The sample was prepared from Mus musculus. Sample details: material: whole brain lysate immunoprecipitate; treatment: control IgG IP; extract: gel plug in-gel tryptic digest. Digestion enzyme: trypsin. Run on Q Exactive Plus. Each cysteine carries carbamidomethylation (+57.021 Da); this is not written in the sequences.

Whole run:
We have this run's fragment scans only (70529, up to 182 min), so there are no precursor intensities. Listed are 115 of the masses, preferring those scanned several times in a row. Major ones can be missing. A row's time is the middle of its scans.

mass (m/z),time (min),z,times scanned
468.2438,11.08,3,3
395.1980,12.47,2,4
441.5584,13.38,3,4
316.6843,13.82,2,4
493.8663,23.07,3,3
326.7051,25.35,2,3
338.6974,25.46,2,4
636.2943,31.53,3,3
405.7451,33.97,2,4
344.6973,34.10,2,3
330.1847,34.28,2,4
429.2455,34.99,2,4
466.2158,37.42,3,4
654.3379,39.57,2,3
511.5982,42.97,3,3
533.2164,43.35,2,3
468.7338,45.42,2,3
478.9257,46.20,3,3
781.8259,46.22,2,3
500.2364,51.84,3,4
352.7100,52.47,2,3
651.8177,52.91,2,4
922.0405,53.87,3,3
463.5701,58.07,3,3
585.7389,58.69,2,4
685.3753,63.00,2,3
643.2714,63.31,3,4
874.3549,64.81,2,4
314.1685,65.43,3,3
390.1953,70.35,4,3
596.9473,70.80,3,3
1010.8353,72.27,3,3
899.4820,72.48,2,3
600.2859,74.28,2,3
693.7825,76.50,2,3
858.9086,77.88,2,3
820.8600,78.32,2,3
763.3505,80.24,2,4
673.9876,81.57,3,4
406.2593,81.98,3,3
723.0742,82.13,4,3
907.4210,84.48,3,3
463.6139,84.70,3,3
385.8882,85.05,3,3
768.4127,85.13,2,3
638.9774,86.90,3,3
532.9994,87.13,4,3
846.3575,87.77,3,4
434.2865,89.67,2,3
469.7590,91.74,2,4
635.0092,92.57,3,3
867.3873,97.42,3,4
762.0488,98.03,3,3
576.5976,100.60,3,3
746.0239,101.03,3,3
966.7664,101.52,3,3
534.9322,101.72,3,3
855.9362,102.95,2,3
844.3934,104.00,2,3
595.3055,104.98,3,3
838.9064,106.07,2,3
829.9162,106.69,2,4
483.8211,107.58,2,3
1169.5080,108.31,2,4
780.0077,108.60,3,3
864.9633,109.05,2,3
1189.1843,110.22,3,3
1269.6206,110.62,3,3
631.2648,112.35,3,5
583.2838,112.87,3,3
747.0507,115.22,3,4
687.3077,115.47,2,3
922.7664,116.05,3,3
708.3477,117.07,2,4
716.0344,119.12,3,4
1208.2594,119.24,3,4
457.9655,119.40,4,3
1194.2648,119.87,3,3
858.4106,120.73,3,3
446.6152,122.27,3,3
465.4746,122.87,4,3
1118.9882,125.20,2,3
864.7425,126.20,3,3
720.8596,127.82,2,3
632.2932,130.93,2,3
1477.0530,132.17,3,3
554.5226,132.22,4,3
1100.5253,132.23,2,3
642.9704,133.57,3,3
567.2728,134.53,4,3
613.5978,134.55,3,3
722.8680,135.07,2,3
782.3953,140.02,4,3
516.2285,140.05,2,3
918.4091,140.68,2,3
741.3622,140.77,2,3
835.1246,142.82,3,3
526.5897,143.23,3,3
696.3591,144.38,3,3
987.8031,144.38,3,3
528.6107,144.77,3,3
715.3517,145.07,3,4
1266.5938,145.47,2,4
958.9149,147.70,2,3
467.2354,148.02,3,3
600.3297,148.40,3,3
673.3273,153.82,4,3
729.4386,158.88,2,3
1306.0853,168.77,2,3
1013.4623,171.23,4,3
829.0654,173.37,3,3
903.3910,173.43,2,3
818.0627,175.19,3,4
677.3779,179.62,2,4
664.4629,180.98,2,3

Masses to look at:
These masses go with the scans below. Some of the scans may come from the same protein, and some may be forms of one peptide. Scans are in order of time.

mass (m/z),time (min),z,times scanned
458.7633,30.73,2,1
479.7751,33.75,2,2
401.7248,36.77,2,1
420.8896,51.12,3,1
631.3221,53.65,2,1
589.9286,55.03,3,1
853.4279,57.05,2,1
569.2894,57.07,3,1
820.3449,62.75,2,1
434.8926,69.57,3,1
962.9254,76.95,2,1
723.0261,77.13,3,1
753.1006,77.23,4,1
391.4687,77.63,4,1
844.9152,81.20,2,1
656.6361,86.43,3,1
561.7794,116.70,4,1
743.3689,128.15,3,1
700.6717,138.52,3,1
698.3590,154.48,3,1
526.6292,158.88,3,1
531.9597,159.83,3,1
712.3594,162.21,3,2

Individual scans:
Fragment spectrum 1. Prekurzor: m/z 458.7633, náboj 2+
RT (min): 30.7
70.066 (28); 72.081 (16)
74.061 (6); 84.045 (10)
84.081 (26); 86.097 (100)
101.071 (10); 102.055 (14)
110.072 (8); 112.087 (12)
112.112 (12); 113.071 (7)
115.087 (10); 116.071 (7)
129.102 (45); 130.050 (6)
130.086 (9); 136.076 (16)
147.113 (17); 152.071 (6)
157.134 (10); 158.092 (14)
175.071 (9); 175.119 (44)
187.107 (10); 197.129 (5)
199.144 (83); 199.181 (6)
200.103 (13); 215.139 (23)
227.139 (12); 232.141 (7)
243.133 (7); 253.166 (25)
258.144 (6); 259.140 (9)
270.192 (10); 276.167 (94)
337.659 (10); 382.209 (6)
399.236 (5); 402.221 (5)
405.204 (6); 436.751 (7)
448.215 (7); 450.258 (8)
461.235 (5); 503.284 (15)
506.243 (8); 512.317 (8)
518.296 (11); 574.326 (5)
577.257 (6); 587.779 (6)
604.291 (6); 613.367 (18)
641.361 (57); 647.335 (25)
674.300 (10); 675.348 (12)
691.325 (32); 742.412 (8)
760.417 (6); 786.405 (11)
Peak identities: 175.119 -> y1 +R; 276.167 -> y2 +T; 405.204 -> y3 +E; 518.296 -> y4 +L; 647.335 -> y5 +E; 402.221 -> y6++ +R; 270.192 -> b2 +IR; 399.236 -> b3 +E; 512.317 -> b4 +L; 641.361 -> b5 +E; 742.412 -> b6 +T; 158.092 -> y1-NH3; 259.140 -> y2-NH3; 786.405 -> y6-NH3; 253.166 -> b2-NH3; 382.209 -> b3-NH3; 613.367 -> a5; 215.139 -> EL-CO internal; 243.133 -> EL internal; 74.061 -> imm T; 84.045 -> imm E-H2O; 86.097 -> imm L/I; 102.055 -> imm E; 112.087 -> imm R-NH3
Best hit: IRELETR (firm, 99%)

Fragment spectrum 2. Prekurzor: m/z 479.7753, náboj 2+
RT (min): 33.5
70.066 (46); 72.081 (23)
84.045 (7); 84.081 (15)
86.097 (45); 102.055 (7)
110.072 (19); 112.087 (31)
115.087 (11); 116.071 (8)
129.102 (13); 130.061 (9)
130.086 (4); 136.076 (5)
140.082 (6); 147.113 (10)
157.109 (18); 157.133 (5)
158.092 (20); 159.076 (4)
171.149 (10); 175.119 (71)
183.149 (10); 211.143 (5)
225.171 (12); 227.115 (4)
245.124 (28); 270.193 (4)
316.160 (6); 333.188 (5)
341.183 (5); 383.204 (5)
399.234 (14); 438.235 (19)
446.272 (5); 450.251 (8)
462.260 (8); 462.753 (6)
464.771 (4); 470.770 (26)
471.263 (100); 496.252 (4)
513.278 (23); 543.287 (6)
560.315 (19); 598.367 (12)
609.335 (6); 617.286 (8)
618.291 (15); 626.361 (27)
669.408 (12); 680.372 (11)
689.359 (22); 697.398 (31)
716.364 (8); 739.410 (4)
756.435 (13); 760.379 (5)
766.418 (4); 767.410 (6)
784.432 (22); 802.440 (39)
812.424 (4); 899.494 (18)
Peak identities: 175.119 -> y1 +R; 333.188 -> y3 +AS; 446.272 -> y4 +L; 560.315 -> y5 +N; 689.359 -> y6 +E; 802.440 -> y7 +L; 270.193 -> b2 +RL; 399.234 -> b3 +E; 513.278 -> b4 +N; 626.361 -> b5 +L; 697.398 -> b6 +A; 784.432 -> b7 +S; 157.109 -> y1-H2O; 158.092 -> y1-NH3; 245.124 -> y2-NH3; 316.160 -> y3-NH3; 543.287 -> y5-NH3; 496.252 -> b4-NH3; 609.335 -> b5-NH3; 680.372 -> b6-NH3; 766.418 -> b7-H2O; 767.410 -> b7-NH3; 598.367 -> a5; 669.408 -> a6; 756.435 -> a7; 470.770 -> p-H2O++; 471.263 -> p-NH3++; 159.076 -> AS internal; 84.045 -> imm E-H2O; 86.097 -> imm L/I; 102.055 -> imm E; 112.087 -> imm R-NH3
Best hit: RLENLASR (firm, 99%)

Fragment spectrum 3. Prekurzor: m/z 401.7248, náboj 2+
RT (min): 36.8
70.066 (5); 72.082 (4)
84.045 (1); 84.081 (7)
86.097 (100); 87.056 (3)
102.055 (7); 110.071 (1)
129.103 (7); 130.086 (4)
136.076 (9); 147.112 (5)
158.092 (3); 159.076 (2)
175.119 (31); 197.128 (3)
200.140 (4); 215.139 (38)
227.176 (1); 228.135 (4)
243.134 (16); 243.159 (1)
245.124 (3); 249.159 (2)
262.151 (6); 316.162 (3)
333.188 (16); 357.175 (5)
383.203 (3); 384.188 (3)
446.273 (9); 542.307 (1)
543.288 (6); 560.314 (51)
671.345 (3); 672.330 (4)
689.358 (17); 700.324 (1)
Relative to scan 2, this peptide measures about 156.10 Da lighter. Recurring here: scan 2's y1, y3, y4, y5 and y6. Shifted by that mass: that scan's b3 to 243.134 (b2 here), b4 to 357.175 (b3 here).
Peak identities: 175.119 -> y1 +R; 262.151 -> y2 +S; 333.188 -> y3 +A; 446.273 -> y4 +L; 560.314 -> y5 +N; 689.358 -> y6 +E; 243.134 -> b2 +LE; 357.175 -> b3 +N; 158.092 -> y1-NH3; 245.124 -> y2-NH3; 316.162 -> y3-NH3; 542.307 -> y5-H2O; 543.288 -> y5-NH3; 671.345 -> y6-H2O; 672.330 -> y6-NH3; 215.139 -> a2; 159.076 -> AS internal; 200.140 -> NL-CO internal; 228.135 -> NL internal; 84.045 -> imm E-H2O; 86.097 -> imm L/I; 87.056 -> imm N; 102.055 -> imm E
Best hit: LENLASR (firm, 99%)

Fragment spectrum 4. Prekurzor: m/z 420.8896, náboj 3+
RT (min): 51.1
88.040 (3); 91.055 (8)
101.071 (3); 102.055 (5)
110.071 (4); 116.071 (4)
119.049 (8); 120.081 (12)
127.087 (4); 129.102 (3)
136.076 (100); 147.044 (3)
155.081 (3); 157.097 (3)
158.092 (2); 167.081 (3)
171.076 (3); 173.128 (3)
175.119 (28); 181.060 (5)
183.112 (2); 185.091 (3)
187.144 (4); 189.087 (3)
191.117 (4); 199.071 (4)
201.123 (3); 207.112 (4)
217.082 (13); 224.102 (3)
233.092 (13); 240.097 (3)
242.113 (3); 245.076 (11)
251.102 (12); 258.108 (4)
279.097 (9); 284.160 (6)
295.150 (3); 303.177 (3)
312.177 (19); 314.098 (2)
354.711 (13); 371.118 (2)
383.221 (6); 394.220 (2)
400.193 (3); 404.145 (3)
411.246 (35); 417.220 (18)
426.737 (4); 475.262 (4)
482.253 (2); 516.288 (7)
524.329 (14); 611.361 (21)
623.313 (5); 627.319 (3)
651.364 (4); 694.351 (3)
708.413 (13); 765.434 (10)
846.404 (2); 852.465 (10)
Peak identities: 175.119 -> y1 +R; 303.177 -> y2 +Q; 417.220 -> y3 +N; 516.288 -> y4 +V; 846.404 -> y7 +SDQ; 201.123 -> b2 +LS; 158.092 -> y1-NH3; 400.193 -> y3-NH3; 627.319 -> y5-NH3; 183.112 -> b2-H2O; 284.160 -> b3-H2O; 173.128 -> a2; 88.040 -> imm D; 101.071 -> imm Q
Best hit: LSTLSDQVNQR (firm, 99%)

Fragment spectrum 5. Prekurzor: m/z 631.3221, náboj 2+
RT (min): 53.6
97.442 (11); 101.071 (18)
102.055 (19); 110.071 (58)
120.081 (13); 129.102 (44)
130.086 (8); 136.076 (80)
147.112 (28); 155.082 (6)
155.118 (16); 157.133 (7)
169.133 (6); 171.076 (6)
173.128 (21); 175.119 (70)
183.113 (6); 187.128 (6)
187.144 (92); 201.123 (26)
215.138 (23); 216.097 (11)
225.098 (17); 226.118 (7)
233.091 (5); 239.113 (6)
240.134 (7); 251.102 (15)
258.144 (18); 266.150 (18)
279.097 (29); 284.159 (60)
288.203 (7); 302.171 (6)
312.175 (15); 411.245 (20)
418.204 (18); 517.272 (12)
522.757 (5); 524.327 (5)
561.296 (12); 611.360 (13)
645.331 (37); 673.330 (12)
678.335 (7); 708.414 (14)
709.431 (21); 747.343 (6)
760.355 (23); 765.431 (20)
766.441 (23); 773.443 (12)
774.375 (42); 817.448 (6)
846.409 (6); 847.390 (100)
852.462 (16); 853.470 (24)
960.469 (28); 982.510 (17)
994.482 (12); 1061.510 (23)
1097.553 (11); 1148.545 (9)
Relative to scan 4, this peptide measures about 0.98 Da heavier. Recurring here: scan 4's b2 and y1. Moved by the same mass: that scan's y3 to 418.204, y4 to 517.272, y7 to 847.390.
Peak identities: 175.119 -> y1 +R; 418.204 -> y3 +NQ[Deamidated]; 517.272 -> y4 +V; 645.331 -> y5 +Q; 760.355 -> y6 +D; 847.390 -> y7 +S; 960.469 -> y8 +L; 1061.510 -> y9 +T; 1148.545 -> y10 +S; 201.123 -> b2 +LS; 302.171 -> b3 +T; 522.757 -> y9-NH3++; 183.113 -> b2-H2O; 284.159 -> b3-H2O; 173.128 -> a2; 101.071 -> imm Q
Best hit: LSTLSDQVNQ[Deamidated]R (good, 85%); or LSTLSDQVN[Deamidated]QR (speculative, 10%)

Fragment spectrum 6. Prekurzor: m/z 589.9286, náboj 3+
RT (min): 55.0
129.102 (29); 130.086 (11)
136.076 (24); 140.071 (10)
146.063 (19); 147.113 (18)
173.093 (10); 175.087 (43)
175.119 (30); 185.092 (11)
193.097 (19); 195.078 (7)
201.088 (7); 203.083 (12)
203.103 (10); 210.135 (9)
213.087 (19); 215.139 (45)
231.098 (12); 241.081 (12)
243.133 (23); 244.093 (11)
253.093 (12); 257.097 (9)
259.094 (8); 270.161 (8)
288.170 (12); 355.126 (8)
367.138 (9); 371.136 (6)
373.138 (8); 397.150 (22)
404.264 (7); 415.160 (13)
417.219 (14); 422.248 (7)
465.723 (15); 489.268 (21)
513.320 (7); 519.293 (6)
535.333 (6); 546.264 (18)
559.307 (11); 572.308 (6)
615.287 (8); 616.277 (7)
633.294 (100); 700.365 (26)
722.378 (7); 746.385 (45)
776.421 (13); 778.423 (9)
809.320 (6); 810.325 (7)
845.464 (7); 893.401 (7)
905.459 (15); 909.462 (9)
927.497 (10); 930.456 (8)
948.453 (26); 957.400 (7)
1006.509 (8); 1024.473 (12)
Peak identities: 147.113 -> y1 +K; 422.248 -> y3 +M[Oxidation]K; 535.333 -> y4 +L; 778.423 -> y6 +NE; 909.462 -> y7 +M; 1024.473 -> y8 +D; 243.133 -> b2 +LE; 129.102 -> y1-H2O; 130.086 -> y1-NH3; 845.464 -> y7-CH4SO; 215.139 -> a2
Best hit: LEEDQEDMNELM[Oxidation]KK (good, 90%)

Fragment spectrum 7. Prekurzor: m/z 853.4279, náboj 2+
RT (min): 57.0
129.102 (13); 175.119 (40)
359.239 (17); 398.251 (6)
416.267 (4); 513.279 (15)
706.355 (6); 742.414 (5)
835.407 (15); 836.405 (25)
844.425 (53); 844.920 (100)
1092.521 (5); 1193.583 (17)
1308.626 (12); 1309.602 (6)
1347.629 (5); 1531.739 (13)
Peak identities: 175.119 -> y1 +R; 359.239 -> y3 +LA; 706.355 -> y6 +MSE; 835.407 -> y7 +E; 1092.521 -> y9 +KE; 1193.583 -> y10 +T; 1308.626 -> y11 +D; 398.251 -> b3 +QLR; 513.279 -> b4 +D; 742.414 -> b6 +TK; 1347.629 -> b11; 1531.739 -> b13 +LA; 844.425 -> p-H2O++; 844.920 -> p-NH3++
Best hit: QLRDTKEEMSELAR (firm, 99%)

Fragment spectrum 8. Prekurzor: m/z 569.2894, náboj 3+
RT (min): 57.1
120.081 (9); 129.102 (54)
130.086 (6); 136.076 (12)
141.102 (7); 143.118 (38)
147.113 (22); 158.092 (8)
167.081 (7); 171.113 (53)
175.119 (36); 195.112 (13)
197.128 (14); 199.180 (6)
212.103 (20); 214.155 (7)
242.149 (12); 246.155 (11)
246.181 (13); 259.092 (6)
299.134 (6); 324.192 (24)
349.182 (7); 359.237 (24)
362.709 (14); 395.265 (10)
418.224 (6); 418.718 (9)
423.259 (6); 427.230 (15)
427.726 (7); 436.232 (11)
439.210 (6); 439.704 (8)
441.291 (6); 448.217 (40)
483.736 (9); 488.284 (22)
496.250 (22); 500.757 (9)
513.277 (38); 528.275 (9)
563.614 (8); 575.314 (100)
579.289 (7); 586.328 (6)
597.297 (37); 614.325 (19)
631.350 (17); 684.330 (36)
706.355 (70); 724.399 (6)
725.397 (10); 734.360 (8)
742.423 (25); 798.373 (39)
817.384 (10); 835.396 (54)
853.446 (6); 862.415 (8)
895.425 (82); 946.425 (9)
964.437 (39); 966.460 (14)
The same neutral mass as scan 7, at another charge and at about the same time. Shared peaks include scan 7's b4, b6, y1, y3, y6 and y7.
Peak identities: 175.119 -> y1 +R; 246.155 -> y2 +A; 359.237 -> y3 +L; 488.284 -> y4 +E; 575.314 -> y5 +S; 706.355 -> y6 +M; 835.396 -> y7 +E; 964.437 -> y8 +E; 597.297 -> y10++ +TK; 242.149 -> b2 +QL; 513.277 -> b4 +RD; 614.325 -> b5 +T; 742.423 -> b6 +K; 436.232 -> b7++ +E; 500.757 -> b8++ +E; 158.092 -> y1-NH3; 817.384 -> y7-H2O; 946.425 -> y8-H2O; 496.250 -> b4-NH3; 725.397 -> b6-NH3; 362.709 -> b6-H2O++; 853.446 -> b7-H2O; 427.230 -> b7-H2O++; 427.726 -> b7-NH3++; 214.155 -> a2; 586.328 -> a5; 563.614 -> p-NH3+++; 259.092 -> EE internal
Best hit: QLRDTKEEMSELAR (firm, 99%)

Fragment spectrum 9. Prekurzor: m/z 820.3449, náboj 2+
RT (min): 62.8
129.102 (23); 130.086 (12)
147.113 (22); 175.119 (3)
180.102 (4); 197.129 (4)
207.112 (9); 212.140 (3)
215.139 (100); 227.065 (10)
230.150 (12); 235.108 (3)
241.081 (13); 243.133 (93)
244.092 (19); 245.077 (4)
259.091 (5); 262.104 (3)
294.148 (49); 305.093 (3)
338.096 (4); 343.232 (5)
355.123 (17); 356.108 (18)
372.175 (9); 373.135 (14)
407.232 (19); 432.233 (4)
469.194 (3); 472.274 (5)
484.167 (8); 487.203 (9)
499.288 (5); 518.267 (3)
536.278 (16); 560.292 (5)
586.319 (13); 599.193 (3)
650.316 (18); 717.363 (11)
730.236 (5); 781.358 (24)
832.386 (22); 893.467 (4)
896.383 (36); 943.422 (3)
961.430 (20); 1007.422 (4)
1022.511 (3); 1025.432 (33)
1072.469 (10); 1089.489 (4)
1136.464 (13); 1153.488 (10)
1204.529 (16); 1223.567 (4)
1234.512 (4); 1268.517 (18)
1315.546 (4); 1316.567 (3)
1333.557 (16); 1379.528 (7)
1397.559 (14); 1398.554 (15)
Compared with scan 6, this peptide measures about 128.09 Da lighter. Recurring here: that scan's b2 and y1. Moved by the same mass: scan 6's y7 to 781.358 (y6 here), y8 to 896.383 (y7 here).
Peak identities: 147.113 -> y1 +K; 294.148 -> y2 +M[Oxidation]; 407.232 -> y3 +L; 536.278 -> y4 +E; 650.316 -> y5 +N; 781.358 -> y6 +M; 896.383 -> y7 +D; 1025.432 -> y8 +E; 1153.488 -> y9 +Q; 1268.517 -> y10 +D; 1397.559 -> y11 +E; 243.133 -> b2 +LE; 372.175 -> b3 +E; 487.203 -> b4 +D; 129.102 -> y1-H2O; 130.086 -> y1-NH3; 230.150 -> y2-CH4SO; 343.232 -> y3-CH4SO; 472.274 -> y4-CH4SO; 518.267 -> y4-H2O; 586.319 -> y5-CH4SO; 717.363 -> y6-CH4SO; 832.386 -> y7-CH4SO; 961.430 -> y8-CH4SO; 1007.422 -> y8-H2O; 1089.489 -> y9-CH4SO; 1136.464 -> y9-NH3; 1333.557 -> y11-CH4SO; 469.194 -> b4-H2O; 215.139 -> a2; 227.065 -> ED-H2O internal; 241.081 -> EE-H2O internal; 244.092 -> DQ internal; 245.077 -> ED internal; 259.091 -> EE internal; 355.123 -> EDQ-H2O internal; 373.135 -> EDQ internal; 1398.554 -> y11 isotope
Best hit: LEEDQEDMNELM[Oxidation]K (firm, 99%)

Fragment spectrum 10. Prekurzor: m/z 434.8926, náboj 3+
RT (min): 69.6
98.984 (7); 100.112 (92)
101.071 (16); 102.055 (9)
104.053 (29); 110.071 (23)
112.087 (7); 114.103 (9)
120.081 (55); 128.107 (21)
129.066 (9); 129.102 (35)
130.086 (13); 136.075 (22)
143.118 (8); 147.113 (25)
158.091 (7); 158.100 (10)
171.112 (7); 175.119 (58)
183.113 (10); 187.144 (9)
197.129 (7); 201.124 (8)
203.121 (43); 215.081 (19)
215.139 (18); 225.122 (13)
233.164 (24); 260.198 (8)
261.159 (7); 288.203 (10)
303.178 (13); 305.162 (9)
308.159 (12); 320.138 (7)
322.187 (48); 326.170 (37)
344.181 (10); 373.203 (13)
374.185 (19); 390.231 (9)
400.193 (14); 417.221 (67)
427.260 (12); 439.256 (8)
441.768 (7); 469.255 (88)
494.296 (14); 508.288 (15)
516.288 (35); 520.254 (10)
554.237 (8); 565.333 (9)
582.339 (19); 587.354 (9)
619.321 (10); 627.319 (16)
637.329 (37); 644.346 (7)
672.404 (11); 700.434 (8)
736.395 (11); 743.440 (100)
Compared with scan 4, this peptide measures about 42.01 Da heavier. Shared peaks include scan 4's y1, y2, y3 and y4.
Peak identities: 175.119 -> y1 +R; 303.178 -> y2 +Q; 417.221 -> y3 +N; 516.288 -> y4 +V; 644.346 -> y5 +Q; 344.181 -> b3 +[Acetyl]-LST; 158.091 -> y1-NH3; 400.193 -> y3-NH3; 627.319 -> y5-NH3; 225.122 -> b2-H2O; 326.170 -> b3-H2O; 439.256 -> b4-H2O; 128.107 -> a1; 215.139 -> a2; 101.071 -> imm Q; 112.087 -> imm R-NH3
Best hit: [Acetyl]-LSTLSDQVNQR (good, 85%)

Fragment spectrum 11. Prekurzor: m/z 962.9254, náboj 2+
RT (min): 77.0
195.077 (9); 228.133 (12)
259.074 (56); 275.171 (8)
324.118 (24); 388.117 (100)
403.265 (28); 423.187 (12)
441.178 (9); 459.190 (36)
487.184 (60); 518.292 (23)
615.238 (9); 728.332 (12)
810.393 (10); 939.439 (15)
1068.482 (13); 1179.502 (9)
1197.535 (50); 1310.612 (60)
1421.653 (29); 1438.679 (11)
Peak identities: 275.171 -> y2 +QK; 403.265 -> y3 +K; 518.292 -> y4 +D; 810.393 -> y6 +YE; 939.439 -> y7 +E; 1068.482 -> y8 +E; 1197.535 -> y9 +E; 1310.612 -> y10 +L; 1438.679 -> y11 +Q; 259.074 -> b2 +[Gln->pyro-Glu]-QM[Oxidation]; 388.117 -> b3 +E; 487.184 -> b4 +V; 615.238 -> b5 +Q; 728.332 -> b6 +L; 1421.653 -> y11-NH3; 195.077 -> b2-CH4SO; 324.118 -> b3-CH4SO; 423.187 -> b4-CH4SO; 459.190 -> a4; 228.133 -> VQ internal
Best hit: [Gln->pyro-Glu]-QM[Oxidation]EVQLEEEYEDKQK (firm, 99%)

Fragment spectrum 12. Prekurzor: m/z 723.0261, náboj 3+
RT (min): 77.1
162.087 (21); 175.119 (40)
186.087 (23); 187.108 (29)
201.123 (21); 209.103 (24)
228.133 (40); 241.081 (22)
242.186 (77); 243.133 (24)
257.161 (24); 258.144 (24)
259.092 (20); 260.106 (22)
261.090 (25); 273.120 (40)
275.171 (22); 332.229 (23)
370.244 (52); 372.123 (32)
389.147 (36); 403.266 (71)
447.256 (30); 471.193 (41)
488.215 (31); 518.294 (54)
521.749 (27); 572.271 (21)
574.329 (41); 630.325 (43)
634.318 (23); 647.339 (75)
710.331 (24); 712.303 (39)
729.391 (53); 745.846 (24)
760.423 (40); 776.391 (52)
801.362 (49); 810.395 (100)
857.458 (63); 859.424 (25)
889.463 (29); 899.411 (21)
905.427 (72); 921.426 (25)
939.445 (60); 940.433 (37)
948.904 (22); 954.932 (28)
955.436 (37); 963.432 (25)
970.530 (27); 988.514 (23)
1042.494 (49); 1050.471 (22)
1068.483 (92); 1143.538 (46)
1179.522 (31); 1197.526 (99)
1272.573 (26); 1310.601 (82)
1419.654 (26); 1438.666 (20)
Against scan 11, the neutral mass is about 242.22 Da heavier. Shared peaks include that scan's y3, y4, y6, y7, y8, y9, y10 and y11. Moved by the same mass: scan 11's b3 to 630.325 (b5 here), b4 to 729.391 (b6 here), b5 to 857.458 (b7 here), b6 to 970.530 (b8 here).
Peak identities: 275.171 -> y2 +QK; 403.266 -> y3 +K; 518.294 -> y4 +D; 647.339 -> y5 +E; 810.395 -> y6 +Y; 939.445 -> y7 +E; 1068.483 -> y8 +E; 1197.526 -> y9 +E; 1310.601 -> y10 +L; 1438.666 -> y11 +Q; 899.411 -> y14++ +MEV; 963.432 -> y15++ +Q; 242.186 -> b2 +LK; 370.244 -> b3 +Q; 630.325 -> b5 +ME; 729.391 -> b6 +V; 857.458 -> b7 +Q; 970.530 -> b8 +L; 257.161 -> y2-H2O; 258.144 -> y2-NH3; 921.426 -> y7-H2O; 1050.471 -> y8-H2O; 1179.522 -> y9-H2O; 954.932 -> y15-NH3++; 228.133 -> VQ internal; 241.081 -> EE-H2O internal; 243.133 -> LE internal; 259.092 -> EE internal; 260.106 -> QM internal; 261.090 -> ME internal; 389.147 -> QME internal; 488.215 -> QMEV internal; 955.436 -> y15-NH3++ isotope
Best hit: LKQMEVQLEEEYEDKQK (firm, 99%)

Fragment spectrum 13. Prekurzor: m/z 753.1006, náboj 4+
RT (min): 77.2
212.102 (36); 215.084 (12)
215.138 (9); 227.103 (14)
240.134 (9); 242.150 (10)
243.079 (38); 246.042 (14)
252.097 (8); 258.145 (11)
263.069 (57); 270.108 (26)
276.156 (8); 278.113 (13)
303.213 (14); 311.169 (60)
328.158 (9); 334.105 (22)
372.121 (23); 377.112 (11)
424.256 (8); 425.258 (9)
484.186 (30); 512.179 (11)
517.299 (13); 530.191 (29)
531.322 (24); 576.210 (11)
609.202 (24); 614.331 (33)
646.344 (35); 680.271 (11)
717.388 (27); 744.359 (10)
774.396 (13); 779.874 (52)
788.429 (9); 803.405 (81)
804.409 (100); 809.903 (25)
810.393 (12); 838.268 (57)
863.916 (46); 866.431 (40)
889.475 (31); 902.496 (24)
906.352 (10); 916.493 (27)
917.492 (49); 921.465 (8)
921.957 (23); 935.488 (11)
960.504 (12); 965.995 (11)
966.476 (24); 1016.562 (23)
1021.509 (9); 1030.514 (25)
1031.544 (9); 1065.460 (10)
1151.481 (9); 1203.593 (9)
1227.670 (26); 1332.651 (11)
Peak identities: 276.156 -> y2 +EK; 517.299 -> y4 +LQ; 646.344 -> y5 +E; 774.396 -> y6 +Q; 902.496 -> y7 +K; 1031.544 -> y8 +E; 809.903 -> y13++; 866.431 -> y14++ +I; 965.995 -> y16++ +AQ; 263.069 -> b2 +DM[Oxidation]; 334.105 -> b3 +A; 609.202 -> b5 +QM[Oxidation]; 838.268 -> b7 +ND; 258.145 -> y2-H2O; 921.465 -> y15-H2O++; 921.957 -> y15-NH3++; 1021.509 -> y17-NH3++; 270.108 -> b3-CH4SO; 377.112 -> M[Oxidation]ND internal
Best hit: DM[Oxidation]AQM[Oxidation]NDLQAQIEESNKEKQELQEK (firm, 99%)

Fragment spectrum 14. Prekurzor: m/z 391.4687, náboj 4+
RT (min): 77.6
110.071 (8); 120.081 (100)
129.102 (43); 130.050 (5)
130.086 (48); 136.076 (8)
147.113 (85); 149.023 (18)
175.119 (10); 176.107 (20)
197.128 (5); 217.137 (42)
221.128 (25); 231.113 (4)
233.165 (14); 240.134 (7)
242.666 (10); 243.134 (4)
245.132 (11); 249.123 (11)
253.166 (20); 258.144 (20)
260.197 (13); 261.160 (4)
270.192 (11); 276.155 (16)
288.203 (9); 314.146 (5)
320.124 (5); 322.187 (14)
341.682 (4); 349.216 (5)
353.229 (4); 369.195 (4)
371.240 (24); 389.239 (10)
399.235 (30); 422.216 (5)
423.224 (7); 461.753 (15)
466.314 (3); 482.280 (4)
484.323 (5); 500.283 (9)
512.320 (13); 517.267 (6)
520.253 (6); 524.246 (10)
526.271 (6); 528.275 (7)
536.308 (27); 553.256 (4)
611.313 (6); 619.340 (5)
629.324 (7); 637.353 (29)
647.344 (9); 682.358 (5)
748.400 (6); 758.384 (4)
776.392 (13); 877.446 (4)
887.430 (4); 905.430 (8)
Against scan 1, this peptide measures about 646.33 Da heavier. The peaks in common include that scan's b2, b3 and b4.
Peak identities: 147.113 -> y1 +K; 276.155 -> y2 +E; 423.224 -> y3 +F; 461.753 -> y7++; 526.271 -> y8++ +E; 270.192 -> b2 +IR; 399.235 -> b3 +E; 512.320 -> b4 +L; 129.102 -> y1-H2O; 130.086 -> y1-NH3; 258.144 -> y2-H2O; 517.267 -> y8-H2O++; 253.166 -> b2-NH3; 371.240 -> a3; 484.323 -> a4; 243.134 -> EL internal; 500.283 -> LETR internal; 528.275 -> RELE internal; 120.081 -> imm F
Best hit: IRELETRLEFEK (firm, 99%)

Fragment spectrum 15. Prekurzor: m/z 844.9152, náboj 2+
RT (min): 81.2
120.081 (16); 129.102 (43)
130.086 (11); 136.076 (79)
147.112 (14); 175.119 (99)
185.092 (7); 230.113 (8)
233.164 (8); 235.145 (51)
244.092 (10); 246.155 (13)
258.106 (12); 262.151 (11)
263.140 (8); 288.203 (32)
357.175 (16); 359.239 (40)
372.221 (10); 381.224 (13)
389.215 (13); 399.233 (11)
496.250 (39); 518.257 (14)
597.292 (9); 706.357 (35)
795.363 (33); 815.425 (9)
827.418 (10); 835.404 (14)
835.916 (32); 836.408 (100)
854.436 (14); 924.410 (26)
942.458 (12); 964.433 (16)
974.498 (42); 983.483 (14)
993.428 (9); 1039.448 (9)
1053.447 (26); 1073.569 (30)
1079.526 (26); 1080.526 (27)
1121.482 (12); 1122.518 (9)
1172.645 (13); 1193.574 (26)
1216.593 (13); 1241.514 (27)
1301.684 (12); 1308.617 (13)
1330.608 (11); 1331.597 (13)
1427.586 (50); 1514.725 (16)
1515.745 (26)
Compared with scan 7, this peptide measures about 17.03 Da lighter. The peaks in common include that scan's y1, y3, y6, y7, y10 and y11. Moved by the same mass: that scan's b3 to 381.224, b4 to 496.250, b11 to 1330.608, b13 to 1514.725.
Peak identities: 175.119 -> y1 +R; 246.155 -> y2 +A; 359.239 -> y3 +L; 706.357 -> y6 +MSE; 835.404 -> y7 +E; 964.433 -> y8 +E; 1193.574 -> y10 +TK; 1308.617 -> y11 +D; 381.224 -> b3 +[Gln->pyro-Glu]-QLR; 496.250 -> b4 +D; 597.292 -> b5 +T; 854.436 -> b7 +KE; 983.483 -> b8 +E; 1330.608 -> b11 +MSE; 1514.725 -> b13 +LA; 835.916 -> p-H2O++; 836.408 -> p-NH3++
Best hit: [Gln->pyro-Glu]-QLRDTKEEMSELAR (firm, 99%)

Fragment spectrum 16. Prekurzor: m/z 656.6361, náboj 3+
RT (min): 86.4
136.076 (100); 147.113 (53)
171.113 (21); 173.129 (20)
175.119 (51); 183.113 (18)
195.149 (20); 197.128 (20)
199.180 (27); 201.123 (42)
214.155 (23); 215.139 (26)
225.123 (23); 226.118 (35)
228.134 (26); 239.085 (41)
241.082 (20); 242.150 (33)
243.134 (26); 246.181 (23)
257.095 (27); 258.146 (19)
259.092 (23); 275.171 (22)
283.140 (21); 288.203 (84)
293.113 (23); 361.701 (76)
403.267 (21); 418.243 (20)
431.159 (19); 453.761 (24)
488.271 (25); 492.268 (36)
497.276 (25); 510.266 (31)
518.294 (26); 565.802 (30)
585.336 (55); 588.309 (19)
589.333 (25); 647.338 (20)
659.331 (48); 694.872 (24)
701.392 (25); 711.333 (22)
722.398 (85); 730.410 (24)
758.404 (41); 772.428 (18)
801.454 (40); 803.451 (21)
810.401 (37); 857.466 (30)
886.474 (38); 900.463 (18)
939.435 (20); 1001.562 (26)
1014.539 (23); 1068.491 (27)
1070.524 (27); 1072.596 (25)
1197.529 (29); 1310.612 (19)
Against scan 12, the neutral mass is about 199.17 Da lighter. The peaks in common include scan 12's y3, y4, y5, y6, y7, y8, y9 and y10. Moved by the same mass: scan 12's b5 to 431.159 (b3 here).
Peak identities: 147.113 -> y1 +K; 275.171 -> y2 +Q; 403.267 -> y3 +K; 518.294 -> y4 +D; 647.338 -> y5 +E; 810.401 -> y6 +Y; 939.435 -> y7 +E; 1068.491 -> y8 +E; 1197.529 -> y9 +E; 1310.612 -> y10 +L; 431.159 -> b3 +[Acetyl]-QME; 258.146 -> y2-NH3; 711.333 -> y11-NH3++; 136.076 -> imm Y
Best hit: [Acetyl]-QMEVQLEEEYEDKQK (good, 85%)

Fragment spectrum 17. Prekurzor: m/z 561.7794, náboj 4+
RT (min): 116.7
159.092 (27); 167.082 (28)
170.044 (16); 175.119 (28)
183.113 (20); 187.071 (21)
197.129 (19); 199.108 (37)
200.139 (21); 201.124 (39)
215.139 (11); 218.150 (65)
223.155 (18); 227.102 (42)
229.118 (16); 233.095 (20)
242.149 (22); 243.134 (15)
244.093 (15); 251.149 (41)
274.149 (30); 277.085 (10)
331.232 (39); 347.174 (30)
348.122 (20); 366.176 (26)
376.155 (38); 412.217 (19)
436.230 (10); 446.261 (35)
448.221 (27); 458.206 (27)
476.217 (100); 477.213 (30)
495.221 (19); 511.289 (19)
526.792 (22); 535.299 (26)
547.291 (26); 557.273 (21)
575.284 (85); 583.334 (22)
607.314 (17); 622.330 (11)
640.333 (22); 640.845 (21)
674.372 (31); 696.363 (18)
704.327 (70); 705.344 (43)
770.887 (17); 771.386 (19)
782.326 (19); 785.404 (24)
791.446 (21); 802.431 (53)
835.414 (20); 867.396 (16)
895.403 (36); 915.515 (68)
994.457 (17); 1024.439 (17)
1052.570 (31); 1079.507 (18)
Peak identities: 218.150 -> y2 +AK; 331.232 -> y3 +I; 446.261 -> y4 +D; 674.372 -> y6 +ID; 802.431 -> y7 +Q; 915.515 -> y8 +L; 1052.570 -> y9 +H; 526.792 -> y9++; 583.334 -> y10++ +L; 640.845 -> y11++ +D; 770.887 -> y13++ +ME; 835.414 -> y14++ +E; 557.273 -> y14+++; 200.139 -> b2 +KA; 347.174 -> b3 +M[Oxidation]; 476.217 -> b4 +E; 575.284 -> b5 +V; 704.327 -> b6 +E; 201.124 -> y2-NH3; 785.404 -> y7-NH3; 696.363 -> y12-H2O++; 183.113 -> b2-NH3; 412.217 -> b4-CH4SO; 458.206 -> b4-H2O; 511.289 -> b5-CH4SO; 640.333 -> b6-CH4SO; 448.221 -> a4; 547.291 -> a5; 223.155 -> LH-CO internal; 229.118 -> EV internal; 242.149 -> LQ internal; 251.149 -> LH internal; 277.085 -> M[Oxidation]E internal; 348.122 -> AM[Oxidation]E internal; 366.176 -> DLH internal; 376.155 -> M[Oxidation]EV internal; 495.221 -> EDLH internal; 771.386 -> y13++ isotope
Best hit: KAM[Oxidation]EVEMEDLHLQIDDIAK (firm, 99%)

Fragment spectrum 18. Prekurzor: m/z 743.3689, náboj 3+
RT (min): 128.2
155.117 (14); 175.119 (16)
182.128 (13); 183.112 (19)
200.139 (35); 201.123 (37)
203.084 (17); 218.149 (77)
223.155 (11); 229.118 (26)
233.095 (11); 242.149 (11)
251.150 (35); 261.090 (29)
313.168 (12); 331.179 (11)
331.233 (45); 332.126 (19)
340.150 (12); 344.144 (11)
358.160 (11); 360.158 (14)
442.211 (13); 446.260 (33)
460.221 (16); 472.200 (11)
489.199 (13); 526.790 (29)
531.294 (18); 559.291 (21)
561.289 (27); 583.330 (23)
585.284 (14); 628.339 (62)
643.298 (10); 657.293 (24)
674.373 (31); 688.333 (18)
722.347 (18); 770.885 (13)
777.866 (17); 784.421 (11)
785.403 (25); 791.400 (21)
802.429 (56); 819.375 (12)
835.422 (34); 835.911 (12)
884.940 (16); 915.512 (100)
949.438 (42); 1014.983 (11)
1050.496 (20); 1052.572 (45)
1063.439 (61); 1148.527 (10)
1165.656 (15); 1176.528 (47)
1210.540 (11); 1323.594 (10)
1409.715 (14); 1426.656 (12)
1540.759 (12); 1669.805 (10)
Against scan 17, this peptide measures about 16.00 Da lighter. The peaks in common include that scan's y4, y6, y7, y8, y9, y9++, y10++ and y13++. Shifted by that mass: that scan's b3 to 331.179, b4 to 460.221, b5 to 559.291, b6 to 688.333.
Peak identities: 218.149 -> y2 +AK; 331.233 -> y3 +I; 446.260 -> y4 +D; 561.289 -> y5 +D; 674.373 -> y6 +I; 802.429 -> y7 +Q; 915.512 -> y8 +L; 1052.572 -> y9 +H; 526.790 -> y9++; 1165.656 -> y10 +L; 583.330 -> y10++; 1409.715 -> y12 +ED; 1540.759 -> y13 +M; 770.885 -> y13++; 1669.805 -> y14 +E; 884.940 -> y15++ +V; 1014.983 -> y17++ +ME; 1050.496 -> y18++ +A; 200.139 -> b2 +KA; 331.179 -> b3 +M; 460.221 -> b4 +E; 559.291 -> b5 +V; 688.333 -> b6 +E; 819.375 -> b7 +M; 1063.439 -> b9 +ED; 1176.528 -> b10 +L; 657.293 -> b11++ +H; 1426.656 -> b12 +L; 777.866 -> b13++ +Q; 949.438 -> b16++ +IDD; 201.123 -> y2-NH3; 784.421 -> y7-H2O; 785.403 -> y7-NH3; 182.128 -> b2-H2O; 183.112 -> b2-NH3; 313.168 -> b3-H2O; 442.211 -> b4-H2O; 531.294 -> a5; 1148.527 -> a10; 203.084 -> AM internal; 223.155 -> LH-CO internal; 229.118 -> EV internal; 233.095 -> ME-CO internal; 242.149 -> LQ internal; 251.150 -> LH internal; 261.090 -> ME internal; 332.126 -> AME internal; 340.150 -> EVE-H2O internal; 344.144 -> IDD internal; 358.160 -> EVE internal; 360.158 -> MEV internal; 472.200 -> QIDD internal; 489.199 -> MEVE internal
Best hit: KAMEVEMEDLHLQIDDIAK (firm, 99%)

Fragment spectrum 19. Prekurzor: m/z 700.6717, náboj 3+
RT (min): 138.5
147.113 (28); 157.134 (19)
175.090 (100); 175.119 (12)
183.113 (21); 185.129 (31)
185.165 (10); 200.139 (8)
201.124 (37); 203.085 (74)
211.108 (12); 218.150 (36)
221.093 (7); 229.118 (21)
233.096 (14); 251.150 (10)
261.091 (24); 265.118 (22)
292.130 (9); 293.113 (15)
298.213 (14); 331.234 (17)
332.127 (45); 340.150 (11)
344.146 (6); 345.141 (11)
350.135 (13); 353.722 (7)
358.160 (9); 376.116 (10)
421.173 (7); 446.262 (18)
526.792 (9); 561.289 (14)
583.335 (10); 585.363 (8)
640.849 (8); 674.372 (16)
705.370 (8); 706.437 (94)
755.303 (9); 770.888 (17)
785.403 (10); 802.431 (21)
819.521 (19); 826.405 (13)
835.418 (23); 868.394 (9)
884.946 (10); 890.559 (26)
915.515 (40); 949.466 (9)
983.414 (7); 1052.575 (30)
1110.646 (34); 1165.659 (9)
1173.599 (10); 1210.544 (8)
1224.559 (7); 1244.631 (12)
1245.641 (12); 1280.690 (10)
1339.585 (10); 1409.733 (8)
Compared with scan 18, the neutral mass is about 128.09 Da lighter. Shared peaks include that scan's y8, y9, y9++, y10, y10++, y12, y13++ and y15++. Moved by the same mass: that scan's b3 to 203.085 (b2 here), b4 to 332.127 (b3 here).
Peak identities: 147.113 -> y1 +K; 218.150 -> y2 +A; 331.234 -> y3 +I; 446.262 -> y4 +D; 561.289 -> y5 +D; 674.372 -> y6 +I; 802.431 -> y7 +Q; 915.515 -> y8 +L; 1052.575 -> y9 +H; 526.792 -> y9++; 1165.659 -> y10 +L; 583.335 -> y10++; 1280.690 -> y11 +D; 640.849 -> y11++; 1409.733 -> y12 +E; 705.370 -> y12++; 770.888 -> y13++ +M; 835.418 -> y14++ +E; 884.946 -> y15++ +V; 949.466 -> y16++ +E; 203.085 -> b2 +AM; 332.127 -> b3 +E; 200.139 -> y2-H2O; 201.124 -> y2-NH3; 785.403 -> y7-NH3; 826.405 -> y14-H2O++; 175.090 -> a2; 157.134 -> IA-CO internal; 185.129 -> IA internal; 211.108 -> EV-H2O internal; 229.118 -> EV internal; 233.096 -> ME-CO internal; 251.150 -> LH internal; 261.091 -> ME internal; 340.150 -> EVE-H2O internal; 344.146 -> IDD internal; 358.160 -> EVE internal; 376.116 -> MED internal
Best hit: AMEVEMEDLHLQIDDIAK (firm, 99%)

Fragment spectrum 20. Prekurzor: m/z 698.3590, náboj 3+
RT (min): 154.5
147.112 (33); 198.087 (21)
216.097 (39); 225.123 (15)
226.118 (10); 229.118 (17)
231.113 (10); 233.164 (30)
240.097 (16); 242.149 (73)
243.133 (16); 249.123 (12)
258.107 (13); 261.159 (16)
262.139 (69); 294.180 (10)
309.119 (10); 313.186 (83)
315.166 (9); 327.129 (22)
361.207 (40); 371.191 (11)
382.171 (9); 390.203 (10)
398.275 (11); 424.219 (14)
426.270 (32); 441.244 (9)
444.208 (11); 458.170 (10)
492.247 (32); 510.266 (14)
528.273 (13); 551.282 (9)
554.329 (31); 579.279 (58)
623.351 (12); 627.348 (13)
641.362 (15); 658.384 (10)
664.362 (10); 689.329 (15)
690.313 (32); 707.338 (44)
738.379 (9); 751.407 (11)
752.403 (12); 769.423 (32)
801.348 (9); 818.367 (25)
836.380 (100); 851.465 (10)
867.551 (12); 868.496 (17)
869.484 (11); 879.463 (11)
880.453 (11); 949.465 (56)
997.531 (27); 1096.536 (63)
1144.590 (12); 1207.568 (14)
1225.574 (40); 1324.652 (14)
Peak identities: 147.112 -> y1 +K; 262.139 -> y2 +D; 361.207 -> y3 +V; 492.247 -> y4 +M; 579.279 -> y5 +S; 707.338 -> y6 +Q; 836.380 -> y7 +E; 949.465 -> y8 +L; 1096.536 -> y9 +F; 1225.574 -> y10 +E; 1324.652 -> y11 +V; 242.149 -> b2 +LQ; 313.186 -> b3 +A; 426.270 -> b4 +L; 554.329 -> b5 +Q; 641.362 -> b6 +S; 769.423 -> b7 +Q; 997.531 -> b9 +VE; 1144.590 -> b10 +F; 689.329 -> y6-H2O; 690.313 -> y6-NH3; 818.367 -> y7-H2O; 1207.568 -> y10-H2O; 225.123 -> b2-NH3; 623.351 -> b6-H2O; 751.407 -> b7-H2O; 851.465 -> b8-NH3; 398.275 -> a4; 198.087 -> QS-H2O internal; 216.097 -> QS internal; 229.118 -> VE internal; 233.164 -> FL-CO internal; 240.097 -> EQ-H2O internal; 243.133 -> LE internal; 258.107 -> EQ internal; 261.159 -> FL internal; 315.166 -> SQV internal; 371.191 -> LEQ internal; 390.203 -> EFL internal; 441.244 -> QALQ internal; 444.208 -> SQVE internal
Best hit: LQALQSQVEFLEQSMVDK (firm, 99%)

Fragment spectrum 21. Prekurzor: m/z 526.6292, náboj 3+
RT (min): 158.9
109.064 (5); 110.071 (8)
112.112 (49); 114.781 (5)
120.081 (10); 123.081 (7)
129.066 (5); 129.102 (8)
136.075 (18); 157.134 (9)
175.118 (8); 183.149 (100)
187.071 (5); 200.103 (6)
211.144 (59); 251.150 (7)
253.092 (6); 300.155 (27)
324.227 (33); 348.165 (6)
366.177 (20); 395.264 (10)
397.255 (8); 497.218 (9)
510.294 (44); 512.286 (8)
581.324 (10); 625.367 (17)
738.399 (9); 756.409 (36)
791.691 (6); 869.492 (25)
Peak identities: 397.255 -> y3 +HLK; 512.286 -> y4 +D; 625.367 -> y5 +L; 756.409 -> y6 +M; 869.492 -> y7 +I; 211.144 -> b2 +[Delta:H(2)C(2)]-AL; 324.227 -> b3 +L; 395.264 -> b4 +A; 510.294 -> b5 +D; 581.324 -> b6 +A; 129.102 -> y1-H2O; 738.399 -> y6-H2O; 183.149 -> a2; 187.071 -> AD internal; 200.103 -> AQ internal; 251.150 -> HL internal; 253.092 -> DH internal; 300.155 -> LAD internal; 366.177 -> LDH internal; 497.218 -> MLDH internal; 110.071 -> imm H
Best hit: [Delta:H(2)C(2)]-ALLADAQIMLDHLK (good, 90%)

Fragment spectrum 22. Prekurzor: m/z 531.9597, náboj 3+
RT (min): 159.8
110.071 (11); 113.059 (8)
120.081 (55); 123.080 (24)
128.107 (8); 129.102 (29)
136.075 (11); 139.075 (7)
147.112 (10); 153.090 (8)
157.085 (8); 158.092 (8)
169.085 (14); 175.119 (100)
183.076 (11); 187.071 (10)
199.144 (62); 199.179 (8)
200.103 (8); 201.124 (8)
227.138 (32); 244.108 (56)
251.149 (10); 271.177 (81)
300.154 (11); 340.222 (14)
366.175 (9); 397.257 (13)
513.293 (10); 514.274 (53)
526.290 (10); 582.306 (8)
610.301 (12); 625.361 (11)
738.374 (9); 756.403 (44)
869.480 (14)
Against scan 21, the neutral mass is about 15.99 Da heavier. Recurring here: that scan's y3, y5, y6 and y7. Shifted by that mass: that scan's b2 to 227.138, b3 to 340.222, b5 to 526.290.
Peak identities: 147.112 -> y1 +K; 397.257 -> y3 +HL; 625.361 -> y5 +LD; 756.403 -> y6 +M; 869.480 -> y7 +I; 227.138 -> b2 +[Acetyl]-AL; 340.222 -> b3 +L; 526.290 -> b5 +AD; 129.102 -> y1-H2O; 199.144 -> a2; 300.154 -> LAD internal; 366.175 -> LDH internal; 110.071 -> imm H
Best hit: [Acetyl]-ALLADAQIMLDHLK (good, 85%)

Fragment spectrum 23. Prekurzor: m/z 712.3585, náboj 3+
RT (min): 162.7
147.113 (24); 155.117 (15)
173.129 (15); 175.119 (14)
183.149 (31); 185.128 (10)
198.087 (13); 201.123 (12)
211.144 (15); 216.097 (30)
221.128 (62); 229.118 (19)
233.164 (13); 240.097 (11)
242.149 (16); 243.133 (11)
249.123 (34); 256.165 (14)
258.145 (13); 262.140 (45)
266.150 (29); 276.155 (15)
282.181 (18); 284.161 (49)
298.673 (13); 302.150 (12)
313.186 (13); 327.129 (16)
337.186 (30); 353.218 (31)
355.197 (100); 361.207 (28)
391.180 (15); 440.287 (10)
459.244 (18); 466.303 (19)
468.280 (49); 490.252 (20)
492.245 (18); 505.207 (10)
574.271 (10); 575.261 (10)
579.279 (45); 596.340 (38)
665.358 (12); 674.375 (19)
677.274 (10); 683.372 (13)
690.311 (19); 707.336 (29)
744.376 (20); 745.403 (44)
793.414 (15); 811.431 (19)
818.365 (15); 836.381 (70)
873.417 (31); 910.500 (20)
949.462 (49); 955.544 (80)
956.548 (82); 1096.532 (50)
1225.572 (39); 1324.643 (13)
Compared with scan 20, this peptide measures about 42.00 Da heavier. Shared peaks include that scan's y4, y5, y6, y7, y8, y9, y10 and y11. Moved by the same mass: scan 20's b4 to 468.280, b5 to 596.340, b6 to 683.372, b7 to 811.431.
Peak identities: 147.113 -> y1 +K; 262.140 -> y2 +D; 361.207 -> y3 +V; 492.245 -> y4 +M; 579.279 -> y5 +S; 707.336 -> y6 +Q; 836.381 -> y7 +E; 949.462 -> y8 +L; 1096.532 -> y9 +F; 1225.572 -> y10 +E; 1324.643 -> y11 +V; 284.161 -> b2 +[Acetyl]-LQ; 355.197 -> b3 +A; 468.280 -> b4 +L; 596.340 -> b5 +Q; 683.372 -> b6 +S; 811.431 -> b7 +Q; 910.500 -> b8 +V; 690.311 -> y6-NH3; 818.365 -> y7-H2O; 266.150 -> b2-H2O; 337.186 -> b3-H2O; 665.358 -> b6-H2O; 793.414 -> b7-H2O; 256.165 -> a2; 440.287 -> a4; 185.128 -> AL internal; 198.087 -> QS-H2O internal; 201.123 -> VE-CO internal; 216.097 -> QS internal; 229.118 -> VE internal; 242.149 -> LQ internal; 243.133 -> LE internal; 313.186 -> QAL internal
Best hit: [Acetyl]-LQALQSQVEFLEQSMVDK (good, 85%)

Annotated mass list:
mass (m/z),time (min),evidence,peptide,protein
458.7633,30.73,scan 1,IRELETR,Myo18a (or a close relative)
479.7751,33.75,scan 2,RLENLASR,Myo18a
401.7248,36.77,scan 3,LENLASR,Myo18a
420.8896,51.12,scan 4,LSTLSDQVNQR,Myo18a
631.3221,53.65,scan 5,LSTLSDQVNQ[Deamidated]R (site uncertain),Myo18a
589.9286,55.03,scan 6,LEEDQEDMNELM[Oxidation]KK,Myo18a
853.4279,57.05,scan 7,QLRDTKEEMSELAR,Myo18a
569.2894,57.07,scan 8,QLRDTKEEMSELAR,Myo18a
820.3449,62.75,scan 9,LEEDQEDMNELM[Oxidation]K,Myo18a
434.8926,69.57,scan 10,[Acetyl]-LSTLSDQVNQR,Myo18a
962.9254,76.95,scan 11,[Gln->pyro-Glu]-QM[Oxidation]EVQLEEEYEDKQK,Myo18a
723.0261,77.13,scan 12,LKQMEVQLEEEYEDKQK,Myo18a
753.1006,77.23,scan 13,DM[Oxidation]AQM[Oxidation]NDLQAQIEESNKEKQELQEK,Myo18a
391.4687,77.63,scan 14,IRELETRLEFEK,Myo18a
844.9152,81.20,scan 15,[Gln->pyro-Glu]-QLRDTKEEMSELAR,Myo18a
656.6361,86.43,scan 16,[Acetyl]-QMEVQLEEEYEDKQK,Myo18a
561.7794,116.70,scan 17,KAM[Oxidation]EVEMEDLHLQIDDIAK,Myo18a
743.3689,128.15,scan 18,KAMEVEMEDLHLQIDDIAK,Myo18a
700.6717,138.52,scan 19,AMEVEMEDLHLQIDDIAK,Myo18a
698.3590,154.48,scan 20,LQALQSQVEFLEQSMVDK,Myo18a
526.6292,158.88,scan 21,[Delta:H(2)C(2)]-ALLADAQIMLDHLK,Myo18a
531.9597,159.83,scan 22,[Acetyl]-ALLADAQIMLDHLK,Myo18a
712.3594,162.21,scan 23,[Acetyl]-LQALQSQVEFLEQSMVDK,Myo18a

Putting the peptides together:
- Scans 1, 2, 3, 4, 5, 6, 7, 8, 9, 10, 11, 12, 13, 14, 15, 16, 17, 18, 19, 20, 21, 22 and 23: 15 peptides of Unconventional myosin-XVIIIa (Myo18a, Q9JMH9). These scans cover residues 1604-1620, 1632-1642, 1659-1672, 1703-1721, 1744-1757, 1768-1810, 1820-1831, 1836-1843 and 1875-1888 of its 2050 residues. 1 of the peptides could also come from a close relative.